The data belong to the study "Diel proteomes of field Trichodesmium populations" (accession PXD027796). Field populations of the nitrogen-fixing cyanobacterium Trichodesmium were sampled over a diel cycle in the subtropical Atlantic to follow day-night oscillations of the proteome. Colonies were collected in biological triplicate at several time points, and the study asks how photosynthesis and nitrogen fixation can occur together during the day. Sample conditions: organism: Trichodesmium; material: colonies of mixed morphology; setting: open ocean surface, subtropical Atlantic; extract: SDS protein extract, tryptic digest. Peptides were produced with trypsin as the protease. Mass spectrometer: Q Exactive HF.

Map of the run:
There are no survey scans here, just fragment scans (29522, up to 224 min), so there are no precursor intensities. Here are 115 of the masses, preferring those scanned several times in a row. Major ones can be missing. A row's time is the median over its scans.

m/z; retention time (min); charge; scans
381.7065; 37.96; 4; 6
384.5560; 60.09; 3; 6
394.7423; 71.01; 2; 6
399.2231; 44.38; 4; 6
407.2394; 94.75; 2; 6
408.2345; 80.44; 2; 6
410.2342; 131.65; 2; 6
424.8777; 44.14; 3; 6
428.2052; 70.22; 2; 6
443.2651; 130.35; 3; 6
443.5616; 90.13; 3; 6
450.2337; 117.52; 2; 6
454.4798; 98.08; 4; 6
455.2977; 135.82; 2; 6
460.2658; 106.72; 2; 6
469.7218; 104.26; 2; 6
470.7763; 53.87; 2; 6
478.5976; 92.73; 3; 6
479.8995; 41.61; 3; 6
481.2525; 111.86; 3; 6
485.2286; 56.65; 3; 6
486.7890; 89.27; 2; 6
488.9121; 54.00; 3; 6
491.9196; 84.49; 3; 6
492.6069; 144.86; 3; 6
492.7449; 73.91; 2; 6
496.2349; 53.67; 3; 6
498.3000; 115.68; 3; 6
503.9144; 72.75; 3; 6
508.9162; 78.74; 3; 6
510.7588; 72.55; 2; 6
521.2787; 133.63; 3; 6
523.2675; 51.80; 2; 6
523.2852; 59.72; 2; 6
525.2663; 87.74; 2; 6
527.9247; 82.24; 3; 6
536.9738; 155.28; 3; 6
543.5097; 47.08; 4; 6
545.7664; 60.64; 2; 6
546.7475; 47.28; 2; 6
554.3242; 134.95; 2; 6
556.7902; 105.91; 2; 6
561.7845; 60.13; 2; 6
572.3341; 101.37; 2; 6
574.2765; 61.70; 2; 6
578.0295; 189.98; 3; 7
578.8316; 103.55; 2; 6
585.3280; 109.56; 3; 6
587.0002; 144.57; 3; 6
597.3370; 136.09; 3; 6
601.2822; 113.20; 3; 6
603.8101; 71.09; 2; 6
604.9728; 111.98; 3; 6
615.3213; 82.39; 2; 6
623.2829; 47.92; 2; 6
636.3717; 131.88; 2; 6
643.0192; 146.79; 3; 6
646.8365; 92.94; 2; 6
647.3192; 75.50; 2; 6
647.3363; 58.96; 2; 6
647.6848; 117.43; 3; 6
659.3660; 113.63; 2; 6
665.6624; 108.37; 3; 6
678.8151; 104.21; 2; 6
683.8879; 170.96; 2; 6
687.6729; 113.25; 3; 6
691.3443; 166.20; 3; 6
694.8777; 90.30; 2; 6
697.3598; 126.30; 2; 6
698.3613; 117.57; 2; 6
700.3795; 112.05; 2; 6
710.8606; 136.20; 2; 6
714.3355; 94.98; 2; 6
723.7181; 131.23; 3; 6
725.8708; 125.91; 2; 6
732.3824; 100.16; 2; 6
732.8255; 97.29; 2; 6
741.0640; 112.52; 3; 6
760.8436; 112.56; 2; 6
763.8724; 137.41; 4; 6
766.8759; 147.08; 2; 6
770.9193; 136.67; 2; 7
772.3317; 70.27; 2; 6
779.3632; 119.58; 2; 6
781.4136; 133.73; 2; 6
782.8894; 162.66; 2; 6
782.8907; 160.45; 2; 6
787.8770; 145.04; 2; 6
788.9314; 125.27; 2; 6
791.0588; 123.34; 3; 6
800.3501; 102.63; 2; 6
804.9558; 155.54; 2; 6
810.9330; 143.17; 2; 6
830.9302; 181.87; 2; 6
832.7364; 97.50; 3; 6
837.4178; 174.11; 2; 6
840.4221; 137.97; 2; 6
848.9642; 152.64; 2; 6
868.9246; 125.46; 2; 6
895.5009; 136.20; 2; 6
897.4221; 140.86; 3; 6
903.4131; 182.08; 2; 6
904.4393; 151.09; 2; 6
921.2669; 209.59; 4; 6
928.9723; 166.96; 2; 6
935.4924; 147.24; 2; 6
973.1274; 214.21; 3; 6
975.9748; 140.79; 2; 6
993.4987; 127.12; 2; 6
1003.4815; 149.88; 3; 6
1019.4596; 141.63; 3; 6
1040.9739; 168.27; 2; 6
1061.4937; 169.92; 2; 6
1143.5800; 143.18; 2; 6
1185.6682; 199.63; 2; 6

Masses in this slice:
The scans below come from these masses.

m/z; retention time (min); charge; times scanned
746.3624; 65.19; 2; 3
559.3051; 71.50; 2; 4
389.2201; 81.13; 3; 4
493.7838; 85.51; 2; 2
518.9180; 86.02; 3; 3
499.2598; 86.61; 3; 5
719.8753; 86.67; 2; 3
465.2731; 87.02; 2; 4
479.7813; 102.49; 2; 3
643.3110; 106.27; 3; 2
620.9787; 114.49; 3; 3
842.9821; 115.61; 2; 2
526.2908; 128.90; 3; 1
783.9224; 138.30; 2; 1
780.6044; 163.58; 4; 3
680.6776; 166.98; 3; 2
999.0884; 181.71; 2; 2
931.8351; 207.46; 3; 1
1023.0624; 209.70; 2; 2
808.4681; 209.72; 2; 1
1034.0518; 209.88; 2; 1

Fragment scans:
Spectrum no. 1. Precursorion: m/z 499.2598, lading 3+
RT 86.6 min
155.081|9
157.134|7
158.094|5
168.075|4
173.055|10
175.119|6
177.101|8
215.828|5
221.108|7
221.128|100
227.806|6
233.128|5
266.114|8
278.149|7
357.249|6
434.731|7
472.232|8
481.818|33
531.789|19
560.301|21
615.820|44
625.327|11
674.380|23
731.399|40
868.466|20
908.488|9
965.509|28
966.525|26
Ion assignments: 175.119 y1+, 674.380 y5+, 731.399 y6+, 868.466 y7+, 434.731 y7++, 965.509 y8+, 531.789 y9++, 560.301 y10++, 158.094 y1-NH3+, 615.820 y11-NH3++, 221.128 a2+, 155.081 GP internal
Hits:
#1 TFQGPPHGITVE[Carbamidomethyl]R (prob. 65%)
#2 something unlisted (prob. 35%)

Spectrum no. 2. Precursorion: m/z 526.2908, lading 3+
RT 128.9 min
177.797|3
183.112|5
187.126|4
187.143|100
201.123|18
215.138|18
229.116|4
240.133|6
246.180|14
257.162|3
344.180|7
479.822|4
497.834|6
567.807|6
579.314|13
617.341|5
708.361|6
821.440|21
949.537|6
Ion assignments: 246.180 y2+, 579.314 y5+, 708.361 y6+, 821.440 y7+, 949.537 y8+, 567.807 y10++, 617.341 y11++, 215.138 b2+, 344.180 b3+, 187.143 a2+, 201.123 EV-CO internal, 229.116 EV internal, 257.162 QK internal
Hits:
#1 TIEVGQKLQ[Deamidated]GFEVK (prob. 98%)

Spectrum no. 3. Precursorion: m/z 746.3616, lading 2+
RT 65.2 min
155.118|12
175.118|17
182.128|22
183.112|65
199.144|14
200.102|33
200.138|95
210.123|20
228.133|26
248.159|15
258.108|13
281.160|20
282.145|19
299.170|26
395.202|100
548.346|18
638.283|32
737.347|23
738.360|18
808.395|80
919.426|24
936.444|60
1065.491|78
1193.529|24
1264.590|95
Ion assignments: 175.118 y1+, 395.202 y3+, 638.283 y5+, 808.395 y7+, 936.444 y8+, 1065.491 y9+, 1264.590 y11+, 228.133 b2+, 299.170 b3+, 919.426 y8-NH3+, 210.123 b2-H2O+, 281.160 b3-H2O+, 282.145 b3-NH3+, 200.138 a2+, 737.347 parent-H2O++, 200.102 AQ internal, 258.108 QE internal
Hits:
#1 QVAQEQGLQN[Deamidated]GYR (prob. 98%)

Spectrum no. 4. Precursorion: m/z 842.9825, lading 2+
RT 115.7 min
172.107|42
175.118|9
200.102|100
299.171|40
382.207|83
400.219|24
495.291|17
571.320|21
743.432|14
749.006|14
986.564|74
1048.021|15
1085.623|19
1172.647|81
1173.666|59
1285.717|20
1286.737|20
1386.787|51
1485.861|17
Ion assignments: 175.118 y1+, 571.320 y5+, 1085.623 y10+, 1172.647 y11+, 1386.787 y13+, 1485.861 y14+, 743.432 y14++, 200.102 b2+, 299.171 b3+, 400.219 b4+, 986.564 b10+, 382.207 b4-H2O+, 495.291 b5-H2O+, 172.107 a2+
Hits:
#1 [Carbamidomethyl]-AAVTLSVSTVKPLGER (prob. 70%)
#2 something unlisted (prob. 30%)

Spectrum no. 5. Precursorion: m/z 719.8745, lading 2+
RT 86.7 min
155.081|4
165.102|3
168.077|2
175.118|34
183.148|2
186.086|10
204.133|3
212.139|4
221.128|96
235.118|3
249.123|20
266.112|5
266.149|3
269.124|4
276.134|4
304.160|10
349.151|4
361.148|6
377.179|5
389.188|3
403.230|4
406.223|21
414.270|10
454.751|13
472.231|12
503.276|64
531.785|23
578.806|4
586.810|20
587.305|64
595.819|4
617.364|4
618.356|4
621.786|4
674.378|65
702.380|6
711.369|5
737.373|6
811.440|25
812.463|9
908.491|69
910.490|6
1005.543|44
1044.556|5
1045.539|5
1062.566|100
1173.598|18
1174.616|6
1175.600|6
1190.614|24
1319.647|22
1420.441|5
Ion assignments: 175.118 y1+, 304.160 y2+, 403.230 y3+, 617.364 y5+, 674.378 y6+, 811.440 y7+, 406.223 y7++, 908.491 y8+, 454.751 y8++, 1005.543 y9+, 503.276 y9++, 1062.566 y10+, 531.785 y10++, 1190.614 y11+, 595.819 y11++, 249.123 b2+, 377.179 b3+, 1044.556 y10-H2O+, 1045.539 y10-NH3+, 1173.598 y11-NH3+, 586.810 y11-H2O++, 587.305 y11-NH3++, 221.128 a2+, 711.369 parent-NH3++, 155.081 GP internal, 186.086 QG internal, 235.118 PH internal, 276.134 FQ internal
Hits:
#1 TFQGPPHGITVER (prob. 99%)

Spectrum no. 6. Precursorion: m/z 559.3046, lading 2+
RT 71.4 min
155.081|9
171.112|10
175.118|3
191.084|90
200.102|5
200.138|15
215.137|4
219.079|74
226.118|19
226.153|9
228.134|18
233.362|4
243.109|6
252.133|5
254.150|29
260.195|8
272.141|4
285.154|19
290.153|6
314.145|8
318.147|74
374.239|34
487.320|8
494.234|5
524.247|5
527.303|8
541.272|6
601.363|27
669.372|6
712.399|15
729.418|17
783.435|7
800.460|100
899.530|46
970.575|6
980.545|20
Ion assignments: 260.195 y2+, 374.239 y3+, 487.320 y4+, 601.363 y5+, 729.418 y6+, 800.460 y7+, 899.530 y8+, 970.575 y9+, 219.079 b2+, 318.147 b3+, 712.399 y6-NH3+, 783.435 y7-NH3+, 155.081 b2-CH4SO+, 254.150 b3-CH4SO+, 191.084 a2+, 290.153 a3+, 527.303 parent-CH4SO++, 171.112 AV internal, 200.102 AQ internal, 200.138 NL-CO internal, 228.134 NL internal, 243.109 QN internal, 314.145 AQN internal
Hits:
#1 M[Oxidation]AVAQNLNIK (prob. 99%)

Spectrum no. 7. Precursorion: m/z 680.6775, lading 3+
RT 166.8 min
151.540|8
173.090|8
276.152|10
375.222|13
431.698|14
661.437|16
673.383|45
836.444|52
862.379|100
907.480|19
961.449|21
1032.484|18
Ion assignments: 276.152 y2+, 375.222 y3+, 673.383 y6+, 836.444 y7+, 907.480 y8+, 862.379 b7+, 431.698 b7++, 961.449 b8+, 1032.484 b9+, 173.090 AT internal
Hits:
#1 FGDRWAEVATAYGLQVEK (prob. 90%)

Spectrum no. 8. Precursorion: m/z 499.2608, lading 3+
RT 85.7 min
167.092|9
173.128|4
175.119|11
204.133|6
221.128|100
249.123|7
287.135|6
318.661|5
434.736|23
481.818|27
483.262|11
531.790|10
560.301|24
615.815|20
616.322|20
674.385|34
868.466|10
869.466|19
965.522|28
Relative to scan 5, this peptide measures about 57.03 Da heavier. Shared peaks include scan 5's b2+, y1+ and y6+. Shifted by that mass, divided by the ion's charge: scan 5's y7+ to 868.466, y7++ to 434.736, y8+ to 965.522, y8++ to 483.262, y9++ to 531.790.
Ion assignments: 175.119 y1+, 674.385 y6+, 868.466 y7+, 434.736 y7++, 965.522 y8+, 483.262 y8++, 531.790 y9++, 560.301 y10++, 249.123 b2+, 287.135 y2-NH3+, 615.815 y11-NH3++, 221.128 a2+, 616.322 y11-NH3++ iso1
Hits:
#1 TFQGPPH[Carbamidomethyl]GITVER (prob. 70%)
#2 something unlisted (prob. 30%)

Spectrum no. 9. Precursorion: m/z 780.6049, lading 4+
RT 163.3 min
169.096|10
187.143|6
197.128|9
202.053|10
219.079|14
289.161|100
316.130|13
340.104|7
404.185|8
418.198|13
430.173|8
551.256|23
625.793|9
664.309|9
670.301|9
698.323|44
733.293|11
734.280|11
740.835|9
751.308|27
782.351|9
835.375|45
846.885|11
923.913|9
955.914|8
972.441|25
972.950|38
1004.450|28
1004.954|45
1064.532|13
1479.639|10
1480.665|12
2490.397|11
Ion assignments: 289.161 y2+, 404.185 y3+, 551.256 y4+, 698.323 y5+, 835.375 y6+, 418.198 y6++, 1064.532 y8+, 625.793 y10++, 1479.639 y12+, 846.885 y14++, 955.914 y16++, 1004.450 y17++, 219.079 b2+, 751.308 b7+, 733.293 b7-H2O+, 734.280 b7-NH3+, 169.096 PA internal, 316.130 PAM[Oxidation] internal, 430.173 PAM[Oxidation]N internal, 1004.954 y17++ iso1
Hits:
#1 AM[Oxidation]FNDGVLTFPAM[Oxidation]NVNDADTKHFFDNR (prob. 99%)

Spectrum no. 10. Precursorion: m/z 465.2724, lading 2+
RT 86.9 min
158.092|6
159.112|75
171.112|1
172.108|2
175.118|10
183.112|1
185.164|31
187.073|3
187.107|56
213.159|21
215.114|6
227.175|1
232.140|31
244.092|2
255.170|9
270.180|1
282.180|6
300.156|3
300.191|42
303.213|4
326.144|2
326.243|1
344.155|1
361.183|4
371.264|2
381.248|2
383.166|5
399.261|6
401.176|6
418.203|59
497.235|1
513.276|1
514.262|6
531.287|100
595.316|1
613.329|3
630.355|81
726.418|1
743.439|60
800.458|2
Ion assignments: 175.118 y1+, 232.140 y2+, 361.183 y3+, 418.203 y4+, 531.287 y5+, 630.355 y6+, 743.439 y7+, 187.107 b2+, 300.191 b3+, 399.261 b4+, 158.092 y1-NH3+, 215.114 y2-NH3+, 344.155 y3-NH3+, 401.176 y4-NH3+, 513.276 y5-H2O+, 514.262 y5-NH3+, 613.329 y6-NH3+, 726.418 y7-NH3+, 282.180 b3-H2O+, 381.248 b4-H2O+, 159.112 a2+, 371.264 a4+, 171.112 LG internal, 185.164 VI-CO internal, 187.073 GE internal, 213.159 VI internal, 244.092 GEG internal, 270.180 VLG internal, 300.156 LGE internal, 326.243 IVL internal
Hits:
#1 SVIVLGEGR (prob. 99%)

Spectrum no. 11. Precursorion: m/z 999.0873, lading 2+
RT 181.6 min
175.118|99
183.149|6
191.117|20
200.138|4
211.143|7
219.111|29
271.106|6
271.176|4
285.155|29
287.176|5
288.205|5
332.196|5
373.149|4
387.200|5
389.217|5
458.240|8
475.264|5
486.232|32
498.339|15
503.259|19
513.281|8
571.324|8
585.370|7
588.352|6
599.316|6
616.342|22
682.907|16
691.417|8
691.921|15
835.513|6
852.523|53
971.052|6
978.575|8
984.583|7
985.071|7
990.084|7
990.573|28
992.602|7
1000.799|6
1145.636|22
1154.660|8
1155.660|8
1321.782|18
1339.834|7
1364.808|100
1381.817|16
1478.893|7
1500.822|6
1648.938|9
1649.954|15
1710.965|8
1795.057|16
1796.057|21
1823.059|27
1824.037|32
Ion assignments: 175.118 y1+, 288.205 y2+, 498.339 y4+, 585.370 y5+, 852.523 y8+, 1381.817 y12+, 691.417 y12++, 219.111 b2+, 332.196 b3+, 389.217 b4+, 503.259 b5+, 616.342 b6+, 1145.636 b10+, 1823.059 b17+, 271.176 y2-NH3+, 1154.660 y10-NH3+, 1364.808 y12-NH3+, 682.907 y12-NH3++, 1648.938 y15-NH3+, 486.232 b5-NH3+, 599.316 b6-NH3+, 191.117 a2+, 475.264 a5+, 588.352 a6+, 1795.057 a17+, 990.084 parent-H2O++, 990.573 parent-NH3++, 183.149 LP-CO internal, 211.143 LP internal, 285.155 IGN internal, 1155.660 y10-NH3+ iso1, 1649.954 y15-NH3+ iso1, 1796.057 a17+ iso1
Hits:
#1 AFIGNLPIYRPGLSPILR (prob. 99%)

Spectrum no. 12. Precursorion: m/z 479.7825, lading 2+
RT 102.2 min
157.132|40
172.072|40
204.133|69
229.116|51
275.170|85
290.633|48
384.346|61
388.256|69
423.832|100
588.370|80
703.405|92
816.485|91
Ion assignments: 204.133 y2+, 275.170 y3+, 388.256 y4+, 588.370 y6+, 703.405 y7+, 816.485 y8+, 229.116 LD internal
Hits:
#1 AALDTVLAGK (prob. 99%)

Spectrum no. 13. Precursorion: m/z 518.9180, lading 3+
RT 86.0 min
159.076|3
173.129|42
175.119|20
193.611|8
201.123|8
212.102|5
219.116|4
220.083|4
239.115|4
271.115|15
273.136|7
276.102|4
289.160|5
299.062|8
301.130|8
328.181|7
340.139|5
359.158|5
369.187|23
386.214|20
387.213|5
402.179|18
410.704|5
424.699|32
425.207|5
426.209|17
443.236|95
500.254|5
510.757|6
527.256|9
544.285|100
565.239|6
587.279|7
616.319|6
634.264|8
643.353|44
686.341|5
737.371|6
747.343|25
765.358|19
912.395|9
Ion assignments: 175.119 y1+, 289.160 y2+, 386.214 y3+, 193.611 y3++, 443.236 y4+, 544.285 y5+, 643.353 y6+, 402.179 b3+, 565.239 b4+, 765.358 b6+, 912.395 b7+, 369.187 y3-NH3+, 426.209 y4-NH3+, 527.256 y5-NH3+, 634.264 b5-H2O+, 747.343 b6-H2O+, 159.076 TG internal, 173.129 SL-CO internal, 201.123 SL internal, 212.102 PN internal, 239.115 TH internal, 273.136 HY-CO internal, 301.130 HY internal
Hits:
#1 YTHYSLM[Oxidation]VTGPNR (prob. 99%)

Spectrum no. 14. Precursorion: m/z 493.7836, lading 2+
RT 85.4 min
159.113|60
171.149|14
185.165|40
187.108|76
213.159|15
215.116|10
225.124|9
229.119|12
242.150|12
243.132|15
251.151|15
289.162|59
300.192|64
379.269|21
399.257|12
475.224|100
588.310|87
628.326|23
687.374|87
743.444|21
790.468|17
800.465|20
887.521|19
Relative to scan 10, the neutral mass is about 57.02 Da heavier. Recurring here: that scan's b2+, b3+ and b4+. Moved by the same mass: that scan's y4+ to 475.224, y5+ to 588.310, y6+ to 687.374, y7+ to 800.465.
Ion assignments: 475.224 y4+, 588.310 y5+, 687.374 y6+, 800.465 y7+, 187.108 b2+, 300.192 b3+, 399.257 b4+, 215.116 y2-NH3+, 159.113 a2+, 185.165 VI-CO internal, 213.159 VI internal
Hits:
#1 SVIVLGE[Carbamidomethyl]GR (prob. 60%)
#2 something unlisted (prob. 40%)

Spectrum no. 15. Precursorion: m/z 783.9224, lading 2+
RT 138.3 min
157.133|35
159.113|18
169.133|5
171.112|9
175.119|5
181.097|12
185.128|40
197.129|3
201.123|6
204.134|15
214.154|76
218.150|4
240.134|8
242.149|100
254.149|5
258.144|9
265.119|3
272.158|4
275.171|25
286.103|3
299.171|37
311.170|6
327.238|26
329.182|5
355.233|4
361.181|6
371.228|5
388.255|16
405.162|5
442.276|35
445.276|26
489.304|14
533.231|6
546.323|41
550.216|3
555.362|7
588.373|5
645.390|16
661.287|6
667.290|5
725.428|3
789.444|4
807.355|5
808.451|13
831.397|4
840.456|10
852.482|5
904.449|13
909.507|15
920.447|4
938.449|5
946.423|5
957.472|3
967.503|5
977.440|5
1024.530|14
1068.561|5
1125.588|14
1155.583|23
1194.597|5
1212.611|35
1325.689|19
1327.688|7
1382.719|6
Ion assignments: -
Hits: none found

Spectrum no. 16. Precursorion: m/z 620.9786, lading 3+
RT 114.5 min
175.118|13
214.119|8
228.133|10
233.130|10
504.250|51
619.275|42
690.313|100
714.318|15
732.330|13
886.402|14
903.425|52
Ion assignments: 175.118 y1+, 504.250 y5+, 619.275 y6+, 690.313 y7+, 903.425 y9+, 732.330 b6+, 886.402 y9-NH3+, 714.318 b6-H2O+, 233.130 a2+, 214.119 NV internal, 228.133 LN internal
Hits:
#1 M[Oxidation]IQQQSLLNVADNSGAR (prob. 70%)
#2 M[Oxidation]IQQQSILNVADNSGAR (prob. 20%)
The I/L forms fit the peaks equally well.

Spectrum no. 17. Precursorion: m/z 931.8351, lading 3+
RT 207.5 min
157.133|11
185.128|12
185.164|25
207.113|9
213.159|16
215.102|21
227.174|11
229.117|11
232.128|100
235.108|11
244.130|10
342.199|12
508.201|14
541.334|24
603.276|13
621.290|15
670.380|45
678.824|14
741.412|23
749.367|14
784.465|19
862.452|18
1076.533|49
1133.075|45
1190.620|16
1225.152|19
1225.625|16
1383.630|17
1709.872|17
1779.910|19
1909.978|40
Ion assignments: 232.128 y2+, 235.108 b2+, 508.201 b5+, 621.290 b6+, 862.452 b8+, 1383.630 b13+, 1779.910 b17+, 1076.533 b20++, 1133.075 b21++, 1225.152 b23++, 215.102 y2-NH3+, 603.276 b6-H2O+, 207.113 a2+, 157.133 LA-CO internal, 185.128 LA internal, 185.164 VL-CO internal, 213.159 VL internal, 227.174 LL internal, 229.117 DI internal, 244.130 KD internal, 342.199 DIL internal
Hits:
#1 YAGTDIKLGGDEYVLLAEKDILAIVN (prob. 90%)

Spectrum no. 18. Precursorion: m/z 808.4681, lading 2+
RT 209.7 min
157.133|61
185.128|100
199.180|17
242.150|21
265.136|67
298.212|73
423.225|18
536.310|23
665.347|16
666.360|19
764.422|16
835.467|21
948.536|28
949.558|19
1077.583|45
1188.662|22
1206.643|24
Ion assignments: -
Hits: unassigned

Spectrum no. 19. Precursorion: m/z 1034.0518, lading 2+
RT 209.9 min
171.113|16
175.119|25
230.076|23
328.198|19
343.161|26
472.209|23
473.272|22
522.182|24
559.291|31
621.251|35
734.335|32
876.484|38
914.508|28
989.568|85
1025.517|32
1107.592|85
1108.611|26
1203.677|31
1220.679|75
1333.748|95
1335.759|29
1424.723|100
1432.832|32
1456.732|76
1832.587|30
Ion assignments: 1107.592 y10+, 1220.679 y11+, 1333.748 y12+, 1432.832 y13+, 171.113 b2+, 343.161 b4+, 472.209 b5+, 734.335 b7+, 1203.677 y11-NH3+, 230.076 GGD internal
Hits:
#1 LGGDEYVLLAEKDILAIVN + a sodium ion in place of a proton (+21.982 Da) (site open) (prob. 40%)
#2 something unlisted (prob. 60%)

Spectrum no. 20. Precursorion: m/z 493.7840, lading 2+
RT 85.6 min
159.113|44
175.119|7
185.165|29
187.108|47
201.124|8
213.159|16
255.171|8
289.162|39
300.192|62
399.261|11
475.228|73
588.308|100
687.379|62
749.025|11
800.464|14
Compared with scan 10, this peptide measures about 57.02 Da heavier. The peaks in common include scan 10's b2+, b3+, b4+ and y1+. Shifted by that mass: that scan's y4+ to 475.228, y5+ to 588.308, y6+ to 687.379, y7+ to 800.464.
Ion assignments: 175.119 y1+, 475.228 y4+, 588.308 y5+, 687.379 y6+, 800.464 y7+, 187.108 b2+, 300.192 b3+, 399.261 b4+, 159.113 a2+, 185.165 VI-CO internal, 213.159 VI internal
Hits:
#1 SVIVLGE[Carbamidomethyl]GR (prob. 65%)
#2 something unlisted (prob. 35%)

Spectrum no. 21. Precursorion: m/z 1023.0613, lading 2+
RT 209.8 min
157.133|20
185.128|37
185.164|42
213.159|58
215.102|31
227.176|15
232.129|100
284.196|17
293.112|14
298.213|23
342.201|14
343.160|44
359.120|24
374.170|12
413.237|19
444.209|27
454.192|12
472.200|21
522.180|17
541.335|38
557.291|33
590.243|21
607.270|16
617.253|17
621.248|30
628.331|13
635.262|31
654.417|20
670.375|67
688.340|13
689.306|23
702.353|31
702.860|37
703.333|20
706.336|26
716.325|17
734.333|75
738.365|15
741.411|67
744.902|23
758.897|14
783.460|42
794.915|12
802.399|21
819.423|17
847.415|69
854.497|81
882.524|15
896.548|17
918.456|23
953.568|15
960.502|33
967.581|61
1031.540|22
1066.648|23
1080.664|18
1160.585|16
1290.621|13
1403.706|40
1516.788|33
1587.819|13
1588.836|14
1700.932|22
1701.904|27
Relative to scan 17, this peptide measures about 748.38 Da lighter. Recurring here: scan 17's y2+. Moved by the same mass, divided by the ion's charge: that scan's b13+ to 635.262 (b6+ here), b17+ to 1031.540 (b10+ here), b20++ to 702.353 (b13++ here), b21++ to 758.897 (b14++ here).
Ion assignments: 232.129 y2+, 343.160 b4+, 472.200 b5+, 635.262 b6+, 734.333 b7+, 847.415 b8+, 960.502 b9+, 1031.540 b10+, 1160.585 b11+, 1403.706 b13+, 702.353 b13++, 1516.788 b14+, 758.897 b14++, 215.102 y2-NH3+, 454.192 b5-H2O+, 617.253 b6-H2O+, 716.325 b7-H2O+, 444.209 a5+, 607.270 a6+, 706.336 a7+, 819.423 a8+, 284.196 AIV internal, 298.213 LLA internal, 342.201 DIL internal, 359.120 GGDE internal, 413.237 DILA internal, 702.860 b13++ iso1
Hits:
#1 LGGDEYVLLAEKDILAIVN (prob. 99%)

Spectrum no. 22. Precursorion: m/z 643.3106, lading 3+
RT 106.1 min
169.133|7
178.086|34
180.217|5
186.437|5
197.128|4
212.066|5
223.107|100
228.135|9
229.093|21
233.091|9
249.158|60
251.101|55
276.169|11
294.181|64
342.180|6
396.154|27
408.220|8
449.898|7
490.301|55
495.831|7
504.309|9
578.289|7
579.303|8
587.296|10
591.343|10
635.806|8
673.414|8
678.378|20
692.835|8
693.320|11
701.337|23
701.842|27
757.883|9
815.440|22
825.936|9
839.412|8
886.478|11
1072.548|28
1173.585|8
Ion assignments: 294.181 y2+, 197.128 y3++, 490.301 y4+, 591.343 y5+, 678.378 y6+, 815.440 y7+, 408.220 y7++, 886.478 y8+, 1072.548 y10+, 1173.585 y11+, 587.296 y11++, 701.337 y13++, 757.883 y14++, 839.412 y15++, 251.101 b2+, 276.169 y2-H2O+, 578.289 y11-H2O++, 635.806 y12-NH3++, 692.835 y13-NH3++, 233.091 b2-H2O+, 396.154 b3-H2O+, 223.107 a2+, 228.135 LN internal, 229.093 NN internal, 701.842 y13++ iso1
Hits:
#1 YSYLNNTGEAHSTPVFK (prob. 99%)

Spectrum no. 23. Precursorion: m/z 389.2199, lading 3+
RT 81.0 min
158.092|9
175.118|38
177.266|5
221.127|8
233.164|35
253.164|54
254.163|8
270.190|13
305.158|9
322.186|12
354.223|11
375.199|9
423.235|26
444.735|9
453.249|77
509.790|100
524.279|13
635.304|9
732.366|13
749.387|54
Ion assignments: 175.118 y1+, 322.186 y2+, 423.235 y3+, 524.279 y4+, 749.387 y6+, 375.199 y6++, 453.249 y7++, 509.790 y8++, 158.092 y1-NH3+, 305.158 y2-NH3+, 732.366 y6-NH3+, 444.735 y7-NH3++, 233.164 a2+, 270.190 IR internal
Hits:
#1 FIRPQTTFR (prob. 99%)

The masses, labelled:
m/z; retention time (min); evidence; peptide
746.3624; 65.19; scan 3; QVAQEQGLQN[Deamidated]GYR
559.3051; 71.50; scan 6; M[Oxidation]AVAQNLNIK
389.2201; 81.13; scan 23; FIRPQTTFR
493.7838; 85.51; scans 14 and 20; SVIVLGE[Carbamidomethyl]GR (uncertain)
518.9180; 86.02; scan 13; YTHYSLM[Oxidation]VTGPNR
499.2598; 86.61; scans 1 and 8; TFQGPPH[Carbamidomethyl]GITVER (uncertain)
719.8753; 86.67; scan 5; TFQGPPHGITVER
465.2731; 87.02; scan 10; SVIVLGEGR
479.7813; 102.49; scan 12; AALDTVLAGK
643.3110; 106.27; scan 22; YSYLNNTGEAHSTPVFK
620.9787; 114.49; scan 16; M[Oxidation]IQQQSLLNVADNSGAR (I or L uncertain)
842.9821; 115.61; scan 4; [Carbamidomethyl]-AAVTLSVSTVKPLGER (uncertain)
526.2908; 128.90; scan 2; TIEVGQKLQ[Deamidated]GFEVK
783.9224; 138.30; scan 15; no label
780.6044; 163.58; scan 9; AM[Oxidation]FNDGVLTFPAM[Oxidation]NVNDADTKHFFDNR
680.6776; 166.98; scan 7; FGDRWAEVATAYGLQVEK
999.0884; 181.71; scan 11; AFIGNLPIYRPGLSPILR
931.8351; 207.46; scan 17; YAGTDIKLGGDEYVLLAEKDILAIVN
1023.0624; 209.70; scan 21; LGGDEYVLLAEKDILAIVN
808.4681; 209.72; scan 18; no label
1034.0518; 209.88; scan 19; LGGDEYVLLAEKDILAIVN plus a sodium ion in place of a proton (+21.982 Da), site not determined (only a guess)